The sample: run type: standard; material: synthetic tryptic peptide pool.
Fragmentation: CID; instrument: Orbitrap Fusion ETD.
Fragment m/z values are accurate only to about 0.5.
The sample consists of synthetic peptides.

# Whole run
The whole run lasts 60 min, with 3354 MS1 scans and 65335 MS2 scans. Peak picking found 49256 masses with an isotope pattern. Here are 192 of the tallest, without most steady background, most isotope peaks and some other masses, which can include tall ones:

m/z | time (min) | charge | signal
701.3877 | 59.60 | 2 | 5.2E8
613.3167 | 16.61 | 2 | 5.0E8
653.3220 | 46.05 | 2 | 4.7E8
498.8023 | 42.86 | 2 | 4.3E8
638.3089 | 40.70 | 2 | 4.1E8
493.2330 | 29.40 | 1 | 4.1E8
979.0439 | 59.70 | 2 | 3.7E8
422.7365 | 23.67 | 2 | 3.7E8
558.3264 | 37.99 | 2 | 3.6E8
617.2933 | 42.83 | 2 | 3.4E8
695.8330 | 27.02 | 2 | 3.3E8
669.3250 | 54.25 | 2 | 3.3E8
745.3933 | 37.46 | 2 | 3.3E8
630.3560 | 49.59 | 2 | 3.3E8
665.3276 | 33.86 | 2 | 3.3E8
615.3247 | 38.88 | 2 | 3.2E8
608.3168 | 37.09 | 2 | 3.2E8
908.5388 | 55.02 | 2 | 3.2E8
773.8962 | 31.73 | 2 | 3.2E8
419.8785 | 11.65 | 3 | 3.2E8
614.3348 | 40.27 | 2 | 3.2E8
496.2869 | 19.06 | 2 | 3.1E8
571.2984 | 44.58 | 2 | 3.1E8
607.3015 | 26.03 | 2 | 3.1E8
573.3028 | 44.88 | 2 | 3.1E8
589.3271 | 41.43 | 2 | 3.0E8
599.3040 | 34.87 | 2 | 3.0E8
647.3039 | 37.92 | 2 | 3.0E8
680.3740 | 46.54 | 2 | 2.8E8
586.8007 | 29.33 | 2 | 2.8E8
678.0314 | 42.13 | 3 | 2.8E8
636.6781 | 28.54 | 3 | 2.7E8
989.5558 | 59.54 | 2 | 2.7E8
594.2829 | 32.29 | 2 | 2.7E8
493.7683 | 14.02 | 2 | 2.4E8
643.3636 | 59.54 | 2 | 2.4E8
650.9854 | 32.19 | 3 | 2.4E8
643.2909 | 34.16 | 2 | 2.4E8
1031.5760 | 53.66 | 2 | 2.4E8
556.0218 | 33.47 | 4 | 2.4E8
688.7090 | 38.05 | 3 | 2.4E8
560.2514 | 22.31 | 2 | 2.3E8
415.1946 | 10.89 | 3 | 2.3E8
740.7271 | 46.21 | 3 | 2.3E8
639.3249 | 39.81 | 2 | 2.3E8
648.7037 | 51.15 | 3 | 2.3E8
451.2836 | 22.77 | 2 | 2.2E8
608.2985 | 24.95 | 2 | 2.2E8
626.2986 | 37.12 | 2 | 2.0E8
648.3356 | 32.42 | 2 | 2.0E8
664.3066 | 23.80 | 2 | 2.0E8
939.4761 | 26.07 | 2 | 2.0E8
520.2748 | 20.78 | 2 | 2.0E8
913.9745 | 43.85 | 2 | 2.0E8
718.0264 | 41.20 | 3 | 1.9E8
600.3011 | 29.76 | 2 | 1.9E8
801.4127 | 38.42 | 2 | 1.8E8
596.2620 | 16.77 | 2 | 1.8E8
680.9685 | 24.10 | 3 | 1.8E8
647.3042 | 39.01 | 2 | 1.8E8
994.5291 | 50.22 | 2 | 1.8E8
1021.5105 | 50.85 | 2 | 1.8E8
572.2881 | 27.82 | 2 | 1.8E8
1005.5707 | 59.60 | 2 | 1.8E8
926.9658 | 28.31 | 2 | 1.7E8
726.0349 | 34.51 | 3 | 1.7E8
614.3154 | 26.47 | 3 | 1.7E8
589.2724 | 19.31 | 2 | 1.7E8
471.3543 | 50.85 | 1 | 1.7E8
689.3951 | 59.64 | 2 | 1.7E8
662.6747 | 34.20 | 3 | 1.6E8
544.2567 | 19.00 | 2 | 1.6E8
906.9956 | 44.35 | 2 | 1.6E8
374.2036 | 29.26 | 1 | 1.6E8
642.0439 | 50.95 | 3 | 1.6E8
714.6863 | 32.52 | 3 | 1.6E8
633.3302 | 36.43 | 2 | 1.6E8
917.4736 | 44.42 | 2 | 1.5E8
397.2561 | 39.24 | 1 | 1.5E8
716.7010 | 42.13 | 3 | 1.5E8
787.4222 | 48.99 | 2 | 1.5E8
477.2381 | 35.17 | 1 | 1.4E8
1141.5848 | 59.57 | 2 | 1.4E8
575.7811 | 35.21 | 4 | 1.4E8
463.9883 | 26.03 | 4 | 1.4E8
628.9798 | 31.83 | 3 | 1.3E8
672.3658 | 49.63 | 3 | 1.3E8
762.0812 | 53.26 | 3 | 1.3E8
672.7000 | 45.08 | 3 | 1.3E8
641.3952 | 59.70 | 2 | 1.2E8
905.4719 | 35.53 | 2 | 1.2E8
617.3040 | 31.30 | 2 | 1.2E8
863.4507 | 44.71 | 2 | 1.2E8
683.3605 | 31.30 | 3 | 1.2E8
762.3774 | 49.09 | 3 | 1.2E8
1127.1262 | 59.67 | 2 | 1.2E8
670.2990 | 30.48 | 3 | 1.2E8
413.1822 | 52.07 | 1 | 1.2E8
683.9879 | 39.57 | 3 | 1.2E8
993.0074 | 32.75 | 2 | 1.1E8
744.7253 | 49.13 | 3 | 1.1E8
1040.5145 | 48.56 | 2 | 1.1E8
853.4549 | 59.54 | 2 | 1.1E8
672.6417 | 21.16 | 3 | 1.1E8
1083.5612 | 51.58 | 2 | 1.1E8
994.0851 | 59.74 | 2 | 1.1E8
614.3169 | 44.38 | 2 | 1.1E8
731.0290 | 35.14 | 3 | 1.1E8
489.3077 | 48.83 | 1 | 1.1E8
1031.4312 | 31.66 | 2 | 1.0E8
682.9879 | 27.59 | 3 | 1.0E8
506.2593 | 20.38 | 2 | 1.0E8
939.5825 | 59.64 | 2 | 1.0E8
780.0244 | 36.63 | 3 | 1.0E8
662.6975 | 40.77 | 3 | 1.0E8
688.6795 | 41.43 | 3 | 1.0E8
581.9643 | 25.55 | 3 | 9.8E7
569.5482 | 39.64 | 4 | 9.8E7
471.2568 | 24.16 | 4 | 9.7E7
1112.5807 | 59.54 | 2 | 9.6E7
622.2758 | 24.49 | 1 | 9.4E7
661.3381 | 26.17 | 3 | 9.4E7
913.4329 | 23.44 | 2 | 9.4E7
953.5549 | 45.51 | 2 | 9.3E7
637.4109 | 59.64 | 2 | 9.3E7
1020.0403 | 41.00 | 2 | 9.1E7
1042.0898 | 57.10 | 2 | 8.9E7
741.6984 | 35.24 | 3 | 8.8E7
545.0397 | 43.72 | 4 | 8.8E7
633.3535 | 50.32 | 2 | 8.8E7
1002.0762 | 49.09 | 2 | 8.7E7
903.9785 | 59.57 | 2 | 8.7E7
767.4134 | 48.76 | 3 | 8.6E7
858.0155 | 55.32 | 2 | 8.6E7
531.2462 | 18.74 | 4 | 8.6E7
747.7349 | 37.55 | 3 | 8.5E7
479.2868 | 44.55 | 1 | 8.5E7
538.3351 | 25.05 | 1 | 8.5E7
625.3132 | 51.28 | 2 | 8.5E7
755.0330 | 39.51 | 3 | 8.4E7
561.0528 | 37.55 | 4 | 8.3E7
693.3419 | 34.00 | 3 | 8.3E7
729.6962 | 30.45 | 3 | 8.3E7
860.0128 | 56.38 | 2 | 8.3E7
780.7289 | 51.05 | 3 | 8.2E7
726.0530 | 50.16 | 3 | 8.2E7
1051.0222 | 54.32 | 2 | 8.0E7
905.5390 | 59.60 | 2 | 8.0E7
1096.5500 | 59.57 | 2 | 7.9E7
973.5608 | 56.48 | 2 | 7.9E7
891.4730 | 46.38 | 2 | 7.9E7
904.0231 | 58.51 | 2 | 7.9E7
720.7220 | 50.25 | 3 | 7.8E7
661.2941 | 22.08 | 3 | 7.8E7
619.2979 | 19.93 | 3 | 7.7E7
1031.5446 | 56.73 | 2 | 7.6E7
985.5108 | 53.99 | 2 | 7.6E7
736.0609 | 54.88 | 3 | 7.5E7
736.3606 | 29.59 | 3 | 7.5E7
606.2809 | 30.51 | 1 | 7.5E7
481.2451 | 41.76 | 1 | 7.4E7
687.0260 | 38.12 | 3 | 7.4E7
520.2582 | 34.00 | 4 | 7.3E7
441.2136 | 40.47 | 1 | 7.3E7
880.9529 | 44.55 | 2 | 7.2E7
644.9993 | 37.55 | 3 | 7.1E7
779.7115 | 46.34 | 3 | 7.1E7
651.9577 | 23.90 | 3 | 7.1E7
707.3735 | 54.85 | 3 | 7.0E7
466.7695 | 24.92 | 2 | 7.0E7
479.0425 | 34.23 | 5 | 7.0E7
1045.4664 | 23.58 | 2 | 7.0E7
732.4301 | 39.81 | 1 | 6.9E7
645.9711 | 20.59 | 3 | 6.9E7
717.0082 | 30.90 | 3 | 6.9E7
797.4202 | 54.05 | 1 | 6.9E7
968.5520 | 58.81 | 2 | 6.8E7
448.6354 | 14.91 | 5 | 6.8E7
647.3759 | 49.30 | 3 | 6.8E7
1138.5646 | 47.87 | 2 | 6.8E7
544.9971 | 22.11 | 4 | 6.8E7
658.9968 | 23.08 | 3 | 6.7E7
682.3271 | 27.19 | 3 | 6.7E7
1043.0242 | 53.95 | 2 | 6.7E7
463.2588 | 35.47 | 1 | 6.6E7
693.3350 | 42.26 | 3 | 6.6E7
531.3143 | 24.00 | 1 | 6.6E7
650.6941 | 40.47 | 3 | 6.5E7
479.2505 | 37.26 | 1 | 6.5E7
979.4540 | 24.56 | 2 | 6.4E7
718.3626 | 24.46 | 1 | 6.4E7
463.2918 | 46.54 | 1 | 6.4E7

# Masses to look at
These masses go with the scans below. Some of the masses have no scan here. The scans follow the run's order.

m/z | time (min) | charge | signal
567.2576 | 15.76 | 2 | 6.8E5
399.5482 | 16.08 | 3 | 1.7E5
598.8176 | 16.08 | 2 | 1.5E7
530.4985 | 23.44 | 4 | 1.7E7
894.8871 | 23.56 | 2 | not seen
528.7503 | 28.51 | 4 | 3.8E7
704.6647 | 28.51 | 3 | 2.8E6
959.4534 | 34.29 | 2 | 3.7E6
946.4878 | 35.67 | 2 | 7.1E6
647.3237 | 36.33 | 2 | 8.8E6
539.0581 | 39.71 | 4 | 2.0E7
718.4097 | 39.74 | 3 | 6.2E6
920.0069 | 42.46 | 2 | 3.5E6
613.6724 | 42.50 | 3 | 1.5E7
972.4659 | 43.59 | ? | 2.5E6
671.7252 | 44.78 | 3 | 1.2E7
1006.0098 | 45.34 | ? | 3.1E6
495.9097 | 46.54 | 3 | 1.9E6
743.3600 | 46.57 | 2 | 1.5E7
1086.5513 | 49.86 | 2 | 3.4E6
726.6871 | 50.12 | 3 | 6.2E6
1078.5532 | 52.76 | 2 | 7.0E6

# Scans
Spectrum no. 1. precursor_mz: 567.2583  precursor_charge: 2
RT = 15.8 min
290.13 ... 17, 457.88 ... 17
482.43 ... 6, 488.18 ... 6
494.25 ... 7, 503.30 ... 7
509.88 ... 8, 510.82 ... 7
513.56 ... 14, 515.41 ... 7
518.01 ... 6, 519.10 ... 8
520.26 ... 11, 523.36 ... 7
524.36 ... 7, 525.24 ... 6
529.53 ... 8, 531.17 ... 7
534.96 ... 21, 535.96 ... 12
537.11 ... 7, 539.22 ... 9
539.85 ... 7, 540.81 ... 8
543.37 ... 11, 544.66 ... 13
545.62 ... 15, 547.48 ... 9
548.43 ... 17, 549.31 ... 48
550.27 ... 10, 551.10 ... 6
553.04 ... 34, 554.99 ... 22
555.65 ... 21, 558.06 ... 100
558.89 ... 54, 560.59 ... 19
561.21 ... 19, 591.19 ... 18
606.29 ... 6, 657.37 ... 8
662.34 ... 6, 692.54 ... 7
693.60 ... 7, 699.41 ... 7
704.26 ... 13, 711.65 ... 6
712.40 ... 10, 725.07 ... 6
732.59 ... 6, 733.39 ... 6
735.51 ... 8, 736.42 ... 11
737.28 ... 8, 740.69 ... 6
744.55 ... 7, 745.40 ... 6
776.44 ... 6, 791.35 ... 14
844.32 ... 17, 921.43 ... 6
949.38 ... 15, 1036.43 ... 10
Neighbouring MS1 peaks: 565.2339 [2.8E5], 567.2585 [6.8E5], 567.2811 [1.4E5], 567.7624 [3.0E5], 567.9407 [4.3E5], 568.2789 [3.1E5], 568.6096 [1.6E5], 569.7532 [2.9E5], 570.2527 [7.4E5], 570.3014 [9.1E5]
What each peak is: 290.13 = y2 +DR, 520.26 = y4 +DD, 591.19 = y5 +A, 704.26 = y6 +L, 791.35 = y7 +S, 949.38 = y9 +GT, 1036.43 = y10 +S, 543.37 = b6, 844.32 = b9 +ADD, 509.88 = y10-H2O++, 558.06 = prec-H2O++
Top hit: PSGTSLADDDR
Assignment confidence: 0.99
Not ruled out: nothing close

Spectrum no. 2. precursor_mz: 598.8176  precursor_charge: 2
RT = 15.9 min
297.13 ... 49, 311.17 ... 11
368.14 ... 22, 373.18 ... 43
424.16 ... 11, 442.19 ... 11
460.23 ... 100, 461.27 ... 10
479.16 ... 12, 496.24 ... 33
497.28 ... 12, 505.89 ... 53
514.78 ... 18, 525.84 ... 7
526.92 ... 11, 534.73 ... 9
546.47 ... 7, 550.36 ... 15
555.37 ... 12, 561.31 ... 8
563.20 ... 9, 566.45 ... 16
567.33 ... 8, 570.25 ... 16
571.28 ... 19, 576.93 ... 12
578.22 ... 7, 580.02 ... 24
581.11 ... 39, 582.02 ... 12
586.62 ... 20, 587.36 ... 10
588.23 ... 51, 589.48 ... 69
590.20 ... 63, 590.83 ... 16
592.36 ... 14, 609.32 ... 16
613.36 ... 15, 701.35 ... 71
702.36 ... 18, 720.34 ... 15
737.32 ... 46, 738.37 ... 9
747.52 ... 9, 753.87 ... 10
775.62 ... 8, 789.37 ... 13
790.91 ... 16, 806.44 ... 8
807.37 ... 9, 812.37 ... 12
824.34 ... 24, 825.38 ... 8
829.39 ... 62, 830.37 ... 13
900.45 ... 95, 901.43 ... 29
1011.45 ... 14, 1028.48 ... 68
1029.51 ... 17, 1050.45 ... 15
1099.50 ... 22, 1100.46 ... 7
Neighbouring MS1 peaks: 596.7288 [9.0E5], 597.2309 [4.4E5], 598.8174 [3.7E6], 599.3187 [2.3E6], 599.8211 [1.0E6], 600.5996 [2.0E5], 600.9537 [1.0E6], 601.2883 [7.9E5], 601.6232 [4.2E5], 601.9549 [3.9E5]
What each peak is: 373.18 = y3 +PEK, 460.23 = y4 +S, 588.23 = y5 +Q, 701.35 = y6 +L, 829.39 = y7 +Q, 900.45 = y8 +A, 1028.48 = y9 +Q, 514.78 = y9++, 1099.50 = y10 +A, 550.36 = y10++, 297.13 = b3 +PAQ, 368.14 = b4 +A, 496.24 = b5 +Q, 609.32 = b6 +L, 737.32 = b7 +Q, 824.34 = b8 +S, 1050.45 = b10 +PE, 442.19 = y4-H2O, 570.25 = y5-H2O, 571.28 = y5-NH3, 812.37 = y7-NH3, 1011.45 = y9-NH3, 479.16 = b5-NH3, 592.36 = b6-NH3, 720.34 = b7-NH3, 806.44 = b8-H2O, 807.37 = b8-NH3, 589.48 = prec-H2O++, 461.27 = y4 13C, 497.28 = b5 13C, 702.36 = y6 13C, 738.37 = b7 13C, 825.38 = b8 13C, 830.37 = y7 13C, 901.43 = y8 13C, 1029.51 = y9 13C, 1100.46 = y10 13C
Top hit: PAQAQLQSPEK
Assignment confidence: 0.99
Not ruled out: nothing close

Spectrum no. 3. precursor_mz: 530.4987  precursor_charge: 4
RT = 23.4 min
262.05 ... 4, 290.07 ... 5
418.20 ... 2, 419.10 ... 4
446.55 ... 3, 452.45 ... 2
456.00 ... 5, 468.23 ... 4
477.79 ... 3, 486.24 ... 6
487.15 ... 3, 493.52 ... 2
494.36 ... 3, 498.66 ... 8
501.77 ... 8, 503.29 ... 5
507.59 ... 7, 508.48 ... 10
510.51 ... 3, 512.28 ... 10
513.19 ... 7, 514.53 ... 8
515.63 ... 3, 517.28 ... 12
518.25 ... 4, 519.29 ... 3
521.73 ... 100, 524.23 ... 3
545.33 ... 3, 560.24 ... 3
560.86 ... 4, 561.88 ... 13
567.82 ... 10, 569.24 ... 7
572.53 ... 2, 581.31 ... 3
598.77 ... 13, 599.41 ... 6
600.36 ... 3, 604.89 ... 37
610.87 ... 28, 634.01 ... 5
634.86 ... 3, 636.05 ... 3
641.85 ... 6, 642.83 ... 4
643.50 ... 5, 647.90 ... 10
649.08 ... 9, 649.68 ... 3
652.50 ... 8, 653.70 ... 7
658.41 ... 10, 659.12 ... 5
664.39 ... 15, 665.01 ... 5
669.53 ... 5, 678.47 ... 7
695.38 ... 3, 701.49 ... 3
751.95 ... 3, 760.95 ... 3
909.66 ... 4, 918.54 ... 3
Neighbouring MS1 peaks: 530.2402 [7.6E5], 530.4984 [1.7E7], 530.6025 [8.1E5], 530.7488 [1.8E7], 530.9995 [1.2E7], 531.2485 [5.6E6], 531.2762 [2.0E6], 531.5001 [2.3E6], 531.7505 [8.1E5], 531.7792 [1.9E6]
What each peak is: 486.24 = y4, 599.41 = y5 +L, 512.28 = y9++, 514.53 = y14+++, 567.82 = y15+++ +C[Carbamidomethyl], 610.87 = y16+++ +E, 290.07 = b2 +C[Carbamidomethyl]E, 419.10 = b3 +E, 658.41 = b17+++, 508.48 = y14-H2O+++, 262.05 = a2, 604.89 = y16-H2O+++ or b10++, 600.36 = y5 13C
Top hit: C[Carbamidomethyl]EEC[Carbamidomethyl]GKAFNLSSHLTTHK
Assignment confidence: 0.99
Not ruled out: nothing close

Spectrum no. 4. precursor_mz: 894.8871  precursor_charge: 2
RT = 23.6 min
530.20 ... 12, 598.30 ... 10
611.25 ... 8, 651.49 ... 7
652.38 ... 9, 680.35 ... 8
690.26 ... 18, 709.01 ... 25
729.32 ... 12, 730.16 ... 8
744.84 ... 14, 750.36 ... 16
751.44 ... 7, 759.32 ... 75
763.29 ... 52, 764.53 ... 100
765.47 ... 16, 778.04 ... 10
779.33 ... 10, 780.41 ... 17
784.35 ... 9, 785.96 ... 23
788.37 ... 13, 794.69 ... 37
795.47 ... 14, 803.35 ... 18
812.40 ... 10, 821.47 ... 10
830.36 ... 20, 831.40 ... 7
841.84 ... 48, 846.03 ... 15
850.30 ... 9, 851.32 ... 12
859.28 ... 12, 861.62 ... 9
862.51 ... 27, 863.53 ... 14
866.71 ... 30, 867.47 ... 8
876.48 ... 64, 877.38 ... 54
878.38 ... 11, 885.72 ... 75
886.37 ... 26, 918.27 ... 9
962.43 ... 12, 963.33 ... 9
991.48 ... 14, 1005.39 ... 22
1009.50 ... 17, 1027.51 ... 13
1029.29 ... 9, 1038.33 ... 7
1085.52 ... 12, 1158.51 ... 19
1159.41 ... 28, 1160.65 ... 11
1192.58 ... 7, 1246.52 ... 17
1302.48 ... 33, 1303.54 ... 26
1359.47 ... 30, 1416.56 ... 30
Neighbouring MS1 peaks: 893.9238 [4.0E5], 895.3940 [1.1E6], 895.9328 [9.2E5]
What each peak is: 530.20 = y5, 690.26 = y6 +C[Carbamidomethyl], 803.35 = y7 +I, 918.27 = y8 +D, 1005.39 = y9 +S, 1359.47 = y12 +PEQ, 680.35 = y12++, 1416.56 = y13 +G, 709.01 = y13++, 759.32 = y14++ +T, 794.69 = y15++ +A, 784.35 = b8, 778.04 = b15++, 885.72 = prec-H2O++
Top hit: SLATGPEQSDIC[Carbamidomethyl]HTGSE
Assignment confidence: 0.99
Not ruled out: nothing close

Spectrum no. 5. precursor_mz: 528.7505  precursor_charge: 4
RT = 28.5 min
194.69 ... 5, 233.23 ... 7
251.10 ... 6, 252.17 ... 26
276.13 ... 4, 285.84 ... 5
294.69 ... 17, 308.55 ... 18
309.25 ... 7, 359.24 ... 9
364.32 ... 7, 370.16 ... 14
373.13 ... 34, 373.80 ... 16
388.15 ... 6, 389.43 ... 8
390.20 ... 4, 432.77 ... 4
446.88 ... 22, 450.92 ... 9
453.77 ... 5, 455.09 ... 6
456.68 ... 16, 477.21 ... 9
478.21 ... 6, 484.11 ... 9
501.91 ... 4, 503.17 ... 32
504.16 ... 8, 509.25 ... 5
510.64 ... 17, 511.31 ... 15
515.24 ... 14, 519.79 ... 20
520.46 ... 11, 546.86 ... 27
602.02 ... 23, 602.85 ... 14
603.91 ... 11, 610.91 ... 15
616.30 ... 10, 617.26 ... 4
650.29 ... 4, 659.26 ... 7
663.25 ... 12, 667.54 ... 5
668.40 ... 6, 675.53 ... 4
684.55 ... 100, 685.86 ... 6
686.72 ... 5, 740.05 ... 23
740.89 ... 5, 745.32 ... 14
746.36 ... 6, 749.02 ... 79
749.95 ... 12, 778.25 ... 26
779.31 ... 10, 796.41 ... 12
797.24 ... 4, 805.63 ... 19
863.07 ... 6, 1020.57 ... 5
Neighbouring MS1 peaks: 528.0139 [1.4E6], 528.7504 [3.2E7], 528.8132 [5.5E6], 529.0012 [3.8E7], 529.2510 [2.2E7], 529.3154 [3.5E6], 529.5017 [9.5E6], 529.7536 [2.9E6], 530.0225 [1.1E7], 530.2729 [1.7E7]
What each peak is: 477.21 = y4, 663.25 = y6 +GE, 778.25 = y7 +D, 453.77 = y8++ +K, 546.86 = y9++ +W, 610.91 = y10++ +Q, 684.55 = y11++ +F, 456.68 = y11+++, 749.02 = y12++ +E, 805.63 = y13++ +L, 863.07 = y14++ +D, 251.10 = b2 +HL, 388.15 = b3 +H, 194.69 = b3++, 503.17 = b4 +D, 252.17 = b4++, 616.30 = b5 +L, 308.55 = b5++, 745.32 = b6 +E, 373.13 = b6++, 446.88 = b7++ +F, 1020.57 = b8 +Q, 510.64 = b8++, 484.11 = b11+++ +WKD, 796.41 = y13-H2O++, 370.16 = b3-H2O, 504.16 = b4 13C, 617.26 = b5 13C, 746.36 = b6 13C, 779.31 = y7 13C
Top hit: HLHDLEFQWKDGETNDK
Assignment confidence: 0.99
Not ruled out: nothing close

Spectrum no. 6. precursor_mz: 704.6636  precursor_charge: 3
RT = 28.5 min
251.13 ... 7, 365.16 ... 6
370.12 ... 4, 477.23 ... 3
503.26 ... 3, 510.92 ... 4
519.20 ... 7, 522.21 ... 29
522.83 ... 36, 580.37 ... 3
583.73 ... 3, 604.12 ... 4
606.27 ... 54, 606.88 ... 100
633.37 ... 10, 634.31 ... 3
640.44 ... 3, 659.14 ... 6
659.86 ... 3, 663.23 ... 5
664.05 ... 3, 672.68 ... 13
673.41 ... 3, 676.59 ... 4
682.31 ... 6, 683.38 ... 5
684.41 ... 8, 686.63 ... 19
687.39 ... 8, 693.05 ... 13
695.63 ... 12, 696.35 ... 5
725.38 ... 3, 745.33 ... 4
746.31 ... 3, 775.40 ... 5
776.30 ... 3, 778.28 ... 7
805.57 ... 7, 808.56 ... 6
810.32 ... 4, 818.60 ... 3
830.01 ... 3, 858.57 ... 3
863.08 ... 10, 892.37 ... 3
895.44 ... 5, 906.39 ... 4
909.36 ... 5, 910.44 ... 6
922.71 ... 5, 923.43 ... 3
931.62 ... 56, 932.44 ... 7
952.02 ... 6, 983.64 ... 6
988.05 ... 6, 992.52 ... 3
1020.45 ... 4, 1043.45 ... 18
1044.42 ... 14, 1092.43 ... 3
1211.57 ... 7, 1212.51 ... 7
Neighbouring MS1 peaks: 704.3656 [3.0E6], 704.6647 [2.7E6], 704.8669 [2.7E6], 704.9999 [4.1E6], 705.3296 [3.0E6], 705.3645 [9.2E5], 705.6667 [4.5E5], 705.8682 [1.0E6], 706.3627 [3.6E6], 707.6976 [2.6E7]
Same neutral mass as scan 5, in a different charge state and at about the same time. Shared peaks include scan 5's b8, b8++, y4, y6, y7, y11++, y13++ and y14++.
What each peak is: 477.23 = y4, 606.27 = y5 +E, 663.23 = y6 +G, 778.28 = y7 +D, 906.39 = y8 +K, 1092.43 = y9 +W, 684.41 = y11++ +FQ, 805.57 = y13++ +LE, 863.08 = y14++ +D, 931.62 = y15++ +H, 988.05 = y16++ +L, 251.13 = b2 +HL, 503.26 = b4 +HD, 745.33 = b6 +LE, 892.37 = b7 +F, 1020.45 = b8 +Q, 510.92 = b8++, 725.38 = b11++ +WKD, 818.60 = b13++ +GE, 983.64 = b16++ +TND, 664.05 = y6 13C
Top hit: HLHDLEFQWKDGETNDK
Assignment confidence: 0.99
Not ruled out: nothing close

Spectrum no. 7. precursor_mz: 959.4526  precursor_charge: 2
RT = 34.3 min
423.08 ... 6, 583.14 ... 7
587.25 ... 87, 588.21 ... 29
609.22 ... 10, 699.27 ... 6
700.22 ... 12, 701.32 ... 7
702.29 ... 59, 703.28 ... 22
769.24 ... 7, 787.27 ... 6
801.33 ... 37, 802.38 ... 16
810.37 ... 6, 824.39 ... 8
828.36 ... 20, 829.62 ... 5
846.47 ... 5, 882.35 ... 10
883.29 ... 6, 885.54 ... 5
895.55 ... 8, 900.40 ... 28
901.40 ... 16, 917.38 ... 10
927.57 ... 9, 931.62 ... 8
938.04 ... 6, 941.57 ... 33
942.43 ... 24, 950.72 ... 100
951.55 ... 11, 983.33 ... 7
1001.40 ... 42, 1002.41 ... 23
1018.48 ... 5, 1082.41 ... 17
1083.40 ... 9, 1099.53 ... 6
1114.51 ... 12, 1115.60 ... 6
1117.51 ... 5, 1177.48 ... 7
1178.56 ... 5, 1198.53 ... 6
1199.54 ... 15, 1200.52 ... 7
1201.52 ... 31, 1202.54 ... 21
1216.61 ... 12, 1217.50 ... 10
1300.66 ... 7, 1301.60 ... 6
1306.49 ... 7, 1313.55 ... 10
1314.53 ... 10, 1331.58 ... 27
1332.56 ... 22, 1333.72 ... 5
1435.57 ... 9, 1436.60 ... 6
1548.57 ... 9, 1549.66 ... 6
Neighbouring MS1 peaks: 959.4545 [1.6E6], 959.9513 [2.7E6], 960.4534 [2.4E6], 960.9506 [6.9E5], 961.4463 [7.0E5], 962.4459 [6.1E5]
What each peak is: 587.25 = y5, 702.29 = y6 +D, 801.33 = y7 +V, 900.40 = y8 +V, 1001.40 = y9 +T, 1114.51 = y10 +L, 1201.52 = y11 +S, 1300.66 = y12 +V, 895.55 = y17++, 917.38 = b9, 1018.48 = b10 +T, 1117.51 = b11 +V, 1216.61 = b12 +V, 1331.58 = b13 +D, 882.35 = y8-H2O, 699.27 = b7-H2O, 700.22 = b7-NH3, 787.27 = b8-NH3, 1099.53 = b11-H2O, 1198.53 = b12-H2O, 1199.54 = b12-NH3, 1313.55 = b13-H2O, 950.72 = prec-H2O++, 588.21 = y5 13C, 701.32 = b7-NH3 13C, 703.28 = y6 13C, 802.38 = y7 13C, 901.40 = y8 13C, 1002.41 = y9 13C, 1115.60 = y10 13C, 1200.52 = b12-NH3 13C, 1202.54 = y11 13C, 1217.50 = b12 13C, 1301.60 = y12 13C, 1332.56 = b13 13C
Top hit: QGQGSC[Carbamidomethyl]VSLTVVDPEADR
Assignment confidence: 0.99
Not ruled out: nothing close

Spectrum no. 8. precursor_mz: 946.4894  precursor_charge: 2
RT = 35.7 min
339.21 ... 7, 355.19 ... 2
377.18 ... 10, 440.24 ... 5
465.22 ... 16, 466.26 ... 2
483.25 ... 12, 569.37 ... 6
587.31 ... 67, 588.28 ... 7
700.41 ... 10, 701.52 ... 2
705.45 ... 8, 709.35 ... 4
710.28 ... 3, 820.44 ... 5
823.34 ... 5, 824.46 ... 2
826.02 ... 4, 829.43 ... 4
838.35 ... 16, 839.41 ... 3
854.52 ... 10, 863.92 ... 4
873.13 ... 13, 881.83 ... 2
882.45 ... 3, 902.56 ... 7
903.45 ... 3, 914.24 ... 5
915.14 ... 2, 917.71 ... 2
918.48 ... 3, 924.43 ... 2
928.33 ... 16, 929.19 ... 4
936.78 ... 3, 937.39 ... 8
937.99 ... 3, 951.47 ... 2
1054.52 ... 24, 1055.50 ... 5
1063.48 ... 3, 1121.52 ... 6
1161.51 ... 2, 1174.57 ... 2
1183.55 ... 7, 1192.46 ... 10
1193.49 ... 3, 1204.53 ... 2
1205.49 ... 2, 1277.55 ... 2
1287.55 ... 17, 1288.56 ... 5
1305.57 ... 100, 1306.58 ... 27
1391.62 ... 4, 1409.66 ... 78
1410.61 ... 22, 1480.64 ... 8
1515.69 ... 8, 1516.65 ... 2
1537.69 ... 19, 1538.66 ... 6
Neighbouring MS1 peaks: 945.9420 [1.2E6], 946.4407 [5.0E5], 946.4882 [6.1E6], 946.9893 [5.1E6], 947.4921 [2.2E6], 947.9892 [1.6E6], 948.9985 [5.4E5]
What each peak is: 377.18 = y3 +KTE, 587.31 = y5 +PL, 700.41 = y6 +I, 829.43 = y7 +E, 1054.52 = y9 +PQ, 1183.55 = y10 +E, 1409.66 = y12 +PE, 705.45 = y12++, 1480.64 = y13 +A, 1537.69 = y14 +G, 826.02 = y15++ +L, 854.52 = y16++ +G, 355.19 = b4, 483.25 = b6 +GA, 709.35 = b8 +PE, 838.35 = b9 +E, 1063.48 = b11 +PQ, 1192.46 = b12 +E, 1305.57 = b13 +I, 1515.69 = b15 +PL, 873.13 = b17++ +KT, 569.37 = y5-H2O, 1391.62 = y12-H2O, 465.22 = b6-H2O, 820.44 = b9-H2O, 1174.57 = b12-H2O, 1287.55 = b13-H2O, 1277.55 = a13, 937.39 = prec-H2O++, 466.26 = b6-H2O 13C, 588.28 = y5 13C, 701.52 = y6 13C, 839.41 = b9 13C, 1055.50 = y9 13C, 1193.49 = b12 13C, 1306.58 = b13 13C, 1410.61 = y12 13C, 1516.65 = b15 13C, 1538.66 = y14 13C
Top hit: SPGLGAPEEPQEIPLKTE
Assignment confidence: 0.99
Not ruled out: nothing close

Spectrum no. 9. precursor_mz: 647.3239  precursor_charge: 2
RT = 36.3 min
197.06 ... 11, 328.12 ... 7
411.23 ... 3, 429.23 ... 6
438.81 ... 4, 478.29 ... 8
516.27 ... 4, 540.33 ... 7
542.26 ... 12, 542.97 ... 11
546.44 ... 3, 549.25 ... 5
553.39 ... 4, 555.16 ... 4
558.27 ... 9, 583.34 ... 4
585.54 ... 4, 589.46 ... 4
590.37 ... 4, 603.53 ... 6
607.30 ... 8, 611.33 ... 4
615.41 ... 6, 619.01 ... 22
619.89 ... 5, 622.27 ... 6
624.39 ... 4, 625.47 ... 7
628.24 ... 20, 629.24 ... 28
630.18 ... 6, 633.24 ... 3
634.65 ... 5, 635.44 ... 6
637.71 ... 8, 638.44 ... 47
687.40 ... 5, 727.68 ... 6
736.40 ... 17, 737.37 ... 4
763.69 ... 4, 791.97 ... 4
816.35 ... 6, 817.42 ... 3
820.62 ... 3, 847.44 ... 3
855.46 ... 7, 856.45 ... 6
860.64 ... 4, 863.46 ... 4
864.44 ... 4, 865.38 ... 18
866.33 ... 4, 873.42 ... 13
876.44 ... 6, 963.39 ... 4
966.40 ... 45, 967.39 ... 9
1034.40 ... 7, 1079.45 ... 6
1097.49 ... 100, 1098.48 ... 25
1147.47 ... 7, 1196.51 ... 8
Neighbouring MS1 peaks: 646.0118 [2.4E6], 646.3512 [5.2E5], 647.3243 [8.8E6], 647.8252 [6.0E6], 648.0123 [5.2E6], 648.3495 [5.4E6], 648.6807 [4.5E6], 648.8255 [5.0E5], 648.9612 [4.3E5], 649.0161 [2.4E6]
What each peak is: 478.29 = y4, 607.30 = y5 +E, 736.40 = y6 +E, 865.38 = y7 +E, 966.40 = y8 +T, 1097.49 = y9 +M, 549.25 = y9++, 1196.51 = y10 +V, 197.06 = b2 +PV, 328.12 = b3 +M, 429.23 = b4 +T, 558.27 = b5 +E, 687.40 = b6 +E, 816.35 = b7 +E, 963.39 = b8 +F, 1034.40 = b9 +A, 1147.47 = b10 +L, 847.44 = y7-H2O, 1079.45 = y9-H2O, 411.23 = b4-H2O, 638.44 = prec-H2O++, 737.37 = y6 13C, 817.42 = b7 13C, 866.33 = y7 13C, 967.39 = y8 13C, 1098.48 = y9 13C
Top hit: PVMTEEEFALK
Assignment confidence: 0.99
Not ruled out: nothing close

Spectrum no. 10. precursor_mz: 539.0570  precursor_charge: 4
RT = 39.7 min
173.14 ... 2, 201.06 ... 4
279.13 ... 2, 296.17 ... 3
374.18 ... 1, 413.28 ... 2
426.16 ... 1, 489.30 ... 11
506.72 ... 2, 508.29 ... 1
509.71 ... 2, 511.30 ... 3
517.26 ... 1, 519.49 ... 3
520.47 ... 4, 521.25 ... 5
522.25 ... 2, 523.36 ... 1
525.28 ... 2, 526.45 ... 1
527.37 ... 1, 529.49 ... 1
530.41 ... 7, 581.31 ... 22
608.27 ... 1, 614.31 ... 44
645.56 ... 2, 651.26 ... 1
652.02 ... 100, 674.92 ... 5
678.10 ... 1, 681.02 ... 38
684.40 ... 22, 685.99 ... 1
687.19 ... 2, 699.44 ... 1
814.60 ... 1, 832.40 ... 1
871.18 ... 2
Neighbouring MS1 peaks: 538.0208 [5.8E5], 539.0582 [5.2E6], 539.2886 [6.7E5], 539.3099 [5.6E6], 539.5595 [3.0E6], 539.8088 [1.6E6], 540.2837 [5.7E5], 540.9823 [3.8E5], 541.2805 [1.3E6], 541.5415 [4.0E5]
What each peak is: 489.30 = y4, 871.18 = y15++, 581.31 = y15+++, 652.02 = y17+++ +IV, 681.02 = y18+++ +S, 201.06 = b2 +LS, 296.17 = b3-H2O, 614.31 = b11++ or y16+++
Top hit: LSIVLTPRFLSHDQGQLTK
Assignment confidence: 0.90
Not ruled out: nothing close

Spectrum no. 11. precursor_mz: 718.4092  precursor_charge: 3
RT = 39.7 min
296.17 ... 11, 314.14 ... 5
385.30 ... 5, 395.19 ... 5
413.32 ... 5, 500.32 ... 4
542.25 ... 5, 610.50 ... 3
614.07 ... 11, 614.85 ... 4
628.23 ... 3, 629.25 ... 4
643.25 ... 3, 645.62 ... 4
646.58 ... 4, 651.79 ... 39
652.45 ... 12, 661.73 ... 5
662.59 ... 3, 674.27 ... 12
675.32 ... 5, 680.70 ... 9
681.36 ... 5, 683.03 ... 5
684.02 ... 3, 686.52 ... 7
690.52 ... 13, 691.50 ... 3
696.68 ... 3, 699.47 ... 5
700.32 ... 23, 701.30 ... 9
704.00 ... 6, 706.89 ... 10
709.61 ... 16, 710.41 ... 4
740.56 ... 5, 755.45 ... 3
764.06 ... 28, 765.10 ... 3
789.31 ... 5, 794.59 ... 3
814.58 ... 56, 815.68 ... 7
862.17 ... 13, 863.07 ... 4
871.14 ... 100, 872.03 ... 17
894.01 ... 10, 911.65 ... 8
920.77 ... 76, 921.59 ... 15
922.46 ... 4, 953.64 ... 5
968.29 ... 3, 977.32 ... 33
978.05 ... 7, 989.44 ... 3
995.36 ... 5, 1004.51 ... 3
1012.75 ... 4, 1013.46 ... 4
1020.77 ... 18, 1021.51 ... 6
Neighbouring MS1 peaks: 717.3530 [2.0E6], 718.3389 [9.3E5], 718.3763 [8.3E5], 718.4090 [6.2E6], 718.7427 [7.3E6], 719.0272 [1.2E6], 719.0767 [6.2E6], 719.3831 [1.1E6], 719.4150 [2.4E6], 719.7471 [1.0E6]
The same neutral mass as scan 10, at another charge and at about the same time. Shared peaks include scan 10's y15++, y17+++ and y18+++.
What each peak is: 674.27 = y6, 789.31 = y7 +D, 1013.46 = y9 +SH, 764.06 = y13++, 814.58 = y14++ +T, 871.14 = y15++ +L, 920.77 = y16++ +V, 977.32 = y17++ +I, 651.79 = y17+++, 1020.77 = y18++ +S, 680.70 = y18+++, 314.14 = b3 +LSI, 413.32 = b4 +V, 683.03 = b12++, 740.56 = b13++ +D, 953.64 = b17++, 862.17 = y15-H2O++, 296.17 = b3-H2O, 614.07 = y16+++ or b11++, 675.32 = y6 13C
Top hit: LSIVLTPRFLSHDQGQLTK
Assignment confidence: 0.99
Not ruled out: nothing close

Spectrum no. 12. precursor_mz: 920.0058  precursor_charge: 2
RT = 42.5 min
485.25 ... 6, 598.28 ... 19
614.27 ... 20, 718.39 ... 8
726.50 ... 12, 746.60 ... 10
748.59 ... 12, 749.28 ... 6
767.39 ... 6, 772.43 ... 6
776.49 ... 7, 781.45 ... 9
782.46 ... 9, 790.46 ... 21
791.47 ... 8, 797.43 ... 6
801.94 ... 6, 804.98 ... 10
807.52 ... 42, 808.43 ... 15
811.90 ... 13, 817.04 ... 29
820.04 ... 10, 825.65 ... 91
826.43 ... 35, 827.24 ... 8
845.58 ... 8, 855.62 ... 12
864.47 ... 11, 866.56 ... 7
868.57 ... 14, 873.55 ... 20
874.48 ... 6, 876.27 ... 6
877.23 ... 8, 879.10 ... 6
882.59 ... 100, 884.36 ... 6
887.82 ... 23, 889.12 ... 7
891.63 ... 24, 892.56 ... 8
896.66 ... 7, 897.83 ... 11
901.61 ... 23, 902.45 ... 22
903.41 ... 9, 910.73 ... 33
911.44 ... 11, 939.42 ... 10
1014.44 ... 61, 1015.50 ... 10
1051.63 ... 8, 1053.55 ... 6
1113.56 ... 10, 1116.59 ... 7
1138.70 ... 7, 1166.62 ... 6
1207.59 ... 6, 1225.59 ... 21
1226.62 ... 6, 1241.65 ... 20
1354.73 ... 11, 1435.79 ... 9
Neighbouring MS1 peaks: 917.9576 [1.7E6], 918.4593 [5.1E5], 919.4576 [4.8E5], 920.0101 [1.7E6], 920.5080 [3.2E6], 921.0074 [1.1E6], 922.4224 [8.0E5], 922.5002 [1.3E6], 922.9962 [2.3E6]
What each peak is: 614.27 = y7, 1014.44 = y11, 1113.56 = y12 +V, 1241.65 = y13 +K, 1354.73 = y14 +L, 746.60 = y15++ +H, 820.04 = y16++ +F, 485.25 = b4, 598.28 = b5 +L, 726.50 = b6 +K, 825.65 = b7 +V, 1051.63 = b9 +PE, 1138.70 = b10 +S, 1225.59 = b11 +S, 1435.79 = b13 +PI, 718.39 = b13++, 790.46 = b15++ +GS, 882.59 = b17++ +AI, 807.52 = b7-H2O, 1207.59 = b11-H2O, 797.43 = a7, 910.73 = prec-H2O++, 1015.50 = y11 13C, 1226.62 = b11 13C
Top hit: SIFHLKVPESSPIGSAIG
Assignment confidence: 0.99
Not ruled out: nothing close

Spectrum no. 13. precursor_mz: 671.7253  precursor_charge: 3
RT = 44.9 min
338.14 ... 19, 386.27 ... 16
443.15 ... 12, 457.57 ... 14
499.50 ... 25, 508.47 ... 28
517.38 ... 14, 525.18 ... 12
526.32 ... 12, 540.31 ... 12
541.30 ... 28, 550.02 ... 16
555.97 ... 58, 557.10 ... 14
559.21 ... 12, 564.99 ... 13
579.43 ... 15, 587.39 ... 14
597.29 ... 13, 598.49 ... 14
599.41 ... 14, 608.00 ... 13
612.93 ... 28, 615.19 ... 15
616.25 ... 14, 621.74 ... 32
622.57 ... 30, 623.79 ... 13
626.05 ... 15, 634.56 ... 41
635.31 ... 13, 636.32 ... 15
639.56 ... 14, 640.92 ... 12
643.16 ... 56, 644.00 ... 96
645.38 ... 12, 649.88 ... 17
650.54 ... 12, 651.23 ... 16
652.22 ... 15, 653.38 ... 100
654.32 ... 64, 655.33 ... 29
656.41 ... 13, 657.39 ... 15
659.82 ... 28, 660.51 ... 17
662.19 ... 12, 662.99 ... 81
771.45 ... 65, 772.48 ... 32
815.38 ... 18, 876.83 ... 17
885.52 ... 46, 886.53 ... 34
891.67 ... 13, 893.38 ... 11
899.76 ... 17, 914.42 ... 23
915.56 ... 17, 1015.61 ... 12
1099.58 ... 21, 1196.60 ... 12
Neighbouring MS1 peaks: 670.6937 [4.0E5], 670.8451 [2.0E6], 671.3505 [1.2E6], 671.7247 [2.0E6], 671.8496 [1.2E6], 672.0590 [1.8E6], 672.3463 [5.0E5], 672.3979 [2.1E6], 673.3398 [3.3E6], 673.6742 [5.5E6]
What each peak is: 587.39 = y5, 771.45 = y7 +PS, 386.27 = y7++, 885.52 = y8 +N, 1099.58 = y10 +TI, 815.38 = b8, 914.42 = b9 +V, 1015.61 = b10 +T, 508.47 = b10++, 564.99 = b11++ +I, 621.74 = b12++ +N, 657.39 = y6-NH3, 555.97 = b11-H2O++, 612.93 = b12-H2O++, 772.48 = y7 13C, 915.56 = b9 13C
Top hit: DVGSKTNLVTINPSIITLK
Assignment confidence: 0.99
Not ruled out: nothing close

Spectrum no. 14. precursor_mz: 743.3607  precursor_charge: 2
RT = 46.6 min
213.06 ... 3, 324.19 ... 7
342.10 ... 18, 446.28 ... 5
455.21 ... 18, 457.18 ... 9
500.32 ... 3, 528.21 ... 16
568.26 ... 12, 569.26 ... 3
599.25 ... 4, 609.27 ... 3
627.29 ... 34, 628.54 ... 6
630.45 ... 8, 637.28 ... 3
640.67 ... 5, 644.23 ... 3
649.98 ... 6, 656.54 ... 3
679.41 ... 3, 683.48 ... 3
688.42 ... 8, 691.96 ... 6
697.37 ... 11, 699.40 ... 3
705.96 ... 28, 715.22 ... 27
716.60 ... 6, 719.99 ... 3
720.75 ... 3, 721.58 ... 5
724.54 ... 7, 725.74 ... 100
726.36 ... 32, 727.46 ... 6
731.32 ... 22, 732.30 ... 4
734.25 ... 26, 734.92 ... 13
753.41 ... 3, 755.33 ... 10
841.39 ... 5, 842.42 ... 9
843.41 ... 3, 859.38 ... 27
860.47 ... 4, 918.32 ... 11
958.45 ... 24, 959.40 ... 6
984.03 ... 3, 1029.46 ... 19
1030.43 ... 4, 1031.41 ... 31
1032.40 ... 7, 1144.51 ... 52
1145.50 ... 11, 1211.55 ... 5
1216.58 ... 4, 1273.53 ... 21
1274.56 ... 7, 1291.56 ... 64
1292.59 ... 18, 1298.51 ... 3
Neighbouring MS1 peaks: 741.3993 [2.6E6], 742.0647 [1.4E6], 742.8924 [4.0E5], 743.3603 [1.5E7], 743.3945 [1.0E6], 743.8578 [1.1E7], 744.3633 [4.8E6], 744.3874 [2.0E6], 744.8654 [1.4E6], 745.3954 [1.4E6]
What each peak is: 213.06 = y2 +HG, 455.21 = y4 +LE, 568.26 = y5 +L, 731.32 = y6 +Y, 859.38 = y7 +Q, 958.45 = y8 +V, 1029.46 = y9 +A, 1144.51 = y10 +D, 1291.56 = y11 +F, 715.22 = y12++ +H, 457.18 = b4, 528.21 = b5 +A, 627.29 = b6 +V, 755.33 = b7 +Q, 918.32 = b8 +Y, 1031.41 = b9 +L, 1273.53 = b11 +LE, 841.39 = y7-H2O, 842.42 = y7-NH3, 609.27 = b6-H2O, 500.32 = a5, 599.25 = a6, 342.10 = y3 or b3, 705.96 = b12++ or y12-H2O++, 734.25 = prec-H2O++, 569.26 = y5 13C, 732.30 = y6 13C, 843.41 = y7-NH3 13C, 860.47 = y7 13C, 959.40 = y8 13C, 1030.43 = y9 13C, 1032.40 = b9 13C, 1145.50 = y10 13C, 1292.59 = y11 13C
Top hit: GHFDAVQYLLEHG
Assignment confidence: 0.99
Not ruled out: nothing close

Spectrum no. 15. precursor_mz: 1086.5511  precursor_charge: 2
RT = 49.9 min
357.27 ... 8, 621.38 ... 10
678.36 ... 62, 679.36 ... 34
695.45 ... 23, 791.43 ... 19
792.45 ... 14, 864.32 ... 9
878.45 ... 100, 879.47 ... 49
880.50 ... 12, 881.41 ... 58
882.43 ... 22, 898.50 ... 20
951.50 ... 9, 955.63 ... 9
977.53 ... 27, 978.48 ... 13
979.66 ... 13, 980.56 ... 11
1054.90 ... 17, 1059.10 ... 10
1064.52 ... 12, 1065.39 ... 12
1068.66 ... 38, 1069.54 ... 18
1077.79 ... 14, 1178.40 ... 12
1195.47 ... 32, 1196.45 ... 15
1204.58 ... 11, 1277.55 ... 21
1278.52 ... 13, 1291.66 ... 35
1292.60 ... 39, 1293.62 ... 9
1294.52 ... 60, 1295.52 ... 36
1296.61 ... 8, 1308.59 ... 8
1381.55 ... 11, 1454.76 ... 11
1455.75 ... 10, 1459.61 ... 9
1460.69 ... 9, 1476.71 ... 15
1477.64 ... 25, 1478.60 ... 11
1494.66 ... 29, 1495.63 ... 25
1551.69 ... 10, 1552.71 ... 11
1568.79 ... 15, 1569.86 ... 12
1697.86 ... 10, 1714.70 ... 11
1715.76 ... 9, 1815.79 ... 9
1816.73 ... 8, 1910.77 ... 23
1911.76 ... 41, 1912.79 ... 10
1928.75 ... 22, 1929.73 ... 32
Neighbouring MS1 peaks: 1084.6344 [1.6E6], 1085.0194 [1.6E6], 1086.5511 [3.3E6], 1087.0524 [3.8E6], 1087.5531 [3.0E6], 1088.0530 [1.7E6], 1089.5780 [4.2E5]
What each peak is: 357.27 = y3 +IPK, 621.38 = y5 +YT, 678.36 = y6 +G, 791.43 = y7 +L, 878.45 = y8 +S, 977.53 = y9 +V, 1204.58 = y11 +NL, 1291.66 = y12 +S, 1454.76 = y13 +Y, 1568.79 = y14 +N, 1697.86 = y15 +E, 979.66 = y17++ +M[Oxidation]L, 881.41 = b7, 1195.47 = b10 +SNL, 1294.52 = b11 +V, 1381.55 = b12 +S, 1494.66 = b13 +L, 1551.69 = b14 +G, 1714.70 = b15 +Y, 1815.79 = b16 +T, 1928.75 = b17 +I, 864.32 = b7-NH3, 1178.40 = b10-NH3, 1277.55 = b11-NH3, 1476.71 = b13-H2O, 1477.64 = b13-NH3, 1077.79 = prec-H2O++, 679.36 = y6 13C, 879.47 = y8 13C, 882.43 = b7 13C, 978.48 = y9 13C, 1196.45 = b10 13C, 1278.52 = b11-NH3 13C, 1295.52 = b11 13C, 1455.75 = y13 13C, 1478.60 = b13-NH3 13C, 1495.63 = b13 13C, 1552.71 = b14 13C, 1569.86 = y14 13C, 1715.76 = b15 13C, 1816.73 = b16 13C, 1929.73 = b17 13C
Top hit: DVM[Oxidation]LENYSNLVSLGYTIPK
Assignment confidence: 0.99
Not ruled out: nothing close

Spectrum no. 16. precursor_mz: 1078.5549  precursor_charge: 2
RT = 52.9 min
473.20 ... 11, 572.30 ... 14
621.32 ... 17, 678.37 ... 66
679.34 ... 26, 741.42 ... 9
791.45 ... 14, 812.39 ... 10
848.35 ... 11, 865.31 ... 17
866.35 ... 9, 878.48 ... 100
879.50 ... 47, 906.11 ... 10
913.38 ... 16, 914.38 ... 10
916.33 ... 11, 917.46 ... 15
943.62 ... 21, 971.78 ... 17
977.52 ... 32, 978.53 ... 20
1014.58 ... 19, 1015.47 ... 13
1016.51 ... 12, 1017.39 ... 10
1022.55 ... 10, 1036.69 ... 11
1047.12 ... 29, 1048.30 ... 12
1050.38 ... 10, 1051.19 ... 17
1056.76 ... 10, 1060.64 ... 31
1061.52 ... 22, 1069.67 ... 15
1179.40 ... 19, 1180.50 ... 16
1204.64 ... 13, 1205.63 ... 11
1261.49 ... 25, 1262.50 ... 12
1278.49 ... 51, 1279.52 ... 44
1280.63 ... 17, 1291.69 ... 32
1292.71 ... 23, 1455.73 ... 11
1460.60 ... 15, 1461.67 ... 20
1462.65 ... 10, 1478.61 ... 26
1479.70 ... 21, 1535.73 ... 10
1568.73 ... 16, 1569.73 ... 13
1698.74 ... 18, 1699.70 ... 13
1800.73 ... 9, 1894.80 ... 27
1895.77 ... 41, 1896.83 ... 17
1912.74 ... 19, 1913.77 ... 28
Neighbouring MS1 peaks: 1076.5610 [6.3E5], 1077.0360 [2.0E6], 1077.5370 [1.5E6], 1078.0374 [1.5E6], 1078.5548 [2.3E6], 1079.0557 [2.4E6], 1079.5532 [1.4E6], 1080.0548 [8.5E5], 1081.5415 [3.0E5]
Compared with scan 15, this peptide measures about 15.99 Da lighter. The peaks in common include scan 15's y5, y6, y7, y8, y9, y11, y12 and y14. Shifted by that mass: that scan's b7 to 865.31, b10 to 1179.40, b11 to 1278.49, b13 to 1478.61, b14 to 1535.73.
What each peak is: 621.32 = y5, 678.37 = y6 +G, 791.45 = y7 +L, 878.48 = y8 +S, 977.52 = y9 +V, 1204.64 = y11 +NL, 1291.69 = y12 +S, 1568.73 = y14 +NY, 906.11 = y16++ +LE, 865.31 = b7, 1179.40 = b10 +SNL, 1278.49 = b11 +V, 1478.61 = b13 +SL, 1535.73 = b14 +G, 1698.74 = b15 +Y, 1912.74 = b17 +TI, 848.35 = b7-NH3, 1261.49 = b11-NH3, 1460.60 = b13-H2O, 1461.67 = b13-NH3, 1894.80 = b17-H2O, 1895.77 = b17-NH3, 1069.67 = prec-H2O++, 679.34 = y6 13C, 866.35 = b7 13C, 879.50 = y8 13C, 978.53 = y9 13C, 1180.50 = b10 13C, 1205.63 = y11 13C, 1262.50 = b11-NH3 13C, 1279.52 = b11 13C, 1292.71 = y12 13C, 1462.65 = b13-NH3 13C, 1479.70 = b13 13C, 1569.73 = y14 13C, 1699.70 = b15 13C, 1896.83 = b17-NH3 13C
Top hit: DVMLENYSNLVSLGYTIPK
Assignment confidence: 0.99
Not ruled out: nothing close

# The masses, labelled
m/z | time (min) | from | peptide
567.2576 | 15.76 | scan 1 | PSGTSLADDDR
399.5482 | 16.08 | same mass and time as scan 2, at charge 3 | PAQAQLQSPEK
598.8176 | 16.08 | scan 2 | PAQAQLQSPEK
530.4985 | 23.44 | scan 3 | C[Carbamidomethyl]EEC[Carbamidomethyl]GKAFNLSSHLTTHK
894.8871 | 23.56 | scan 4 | SLATGPEQSDIC[Carbamidomethyl]HTGSE
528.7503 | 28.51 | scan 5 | HLHDLEFQWKDGETNDK
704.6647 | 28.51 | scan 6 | HLHDLEFQWKDGETNDK
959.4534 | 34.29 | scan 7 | QGQGSC[Carbamidomethyl]VSLTVVDPEADR
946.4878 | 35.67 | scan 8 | SPGLGAPEEPQEIPLKTE
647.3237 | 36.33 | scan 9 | PVMTEEEFALK
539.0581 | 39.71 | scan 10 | LSIVLTPRFLSHDQGQLTK
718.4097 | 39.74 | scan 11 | LSIVLTPRFLSHDQGQLTK
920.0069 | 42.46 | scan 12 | SIFHLKVPESSPIGSAIG
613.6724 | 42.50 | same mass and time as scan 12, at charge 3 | SIFHLKVPESSPIGSAIG
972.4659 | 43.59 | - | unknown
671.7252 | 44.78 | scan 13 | DVGSKTNLVTINPSIITLK
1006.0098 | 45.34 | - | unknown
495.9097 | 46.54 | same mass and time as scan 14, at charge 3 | GHFDAVQYLLEHG
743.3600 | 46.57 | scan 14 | GHFDAVQYLLEHG
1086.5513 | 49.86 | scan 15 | DVM[Oxidation]LENYSNLVSLGYTIPK
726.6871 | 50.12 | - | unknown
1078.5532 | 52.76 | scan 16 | DVMLENYSNLVSLGYTIPK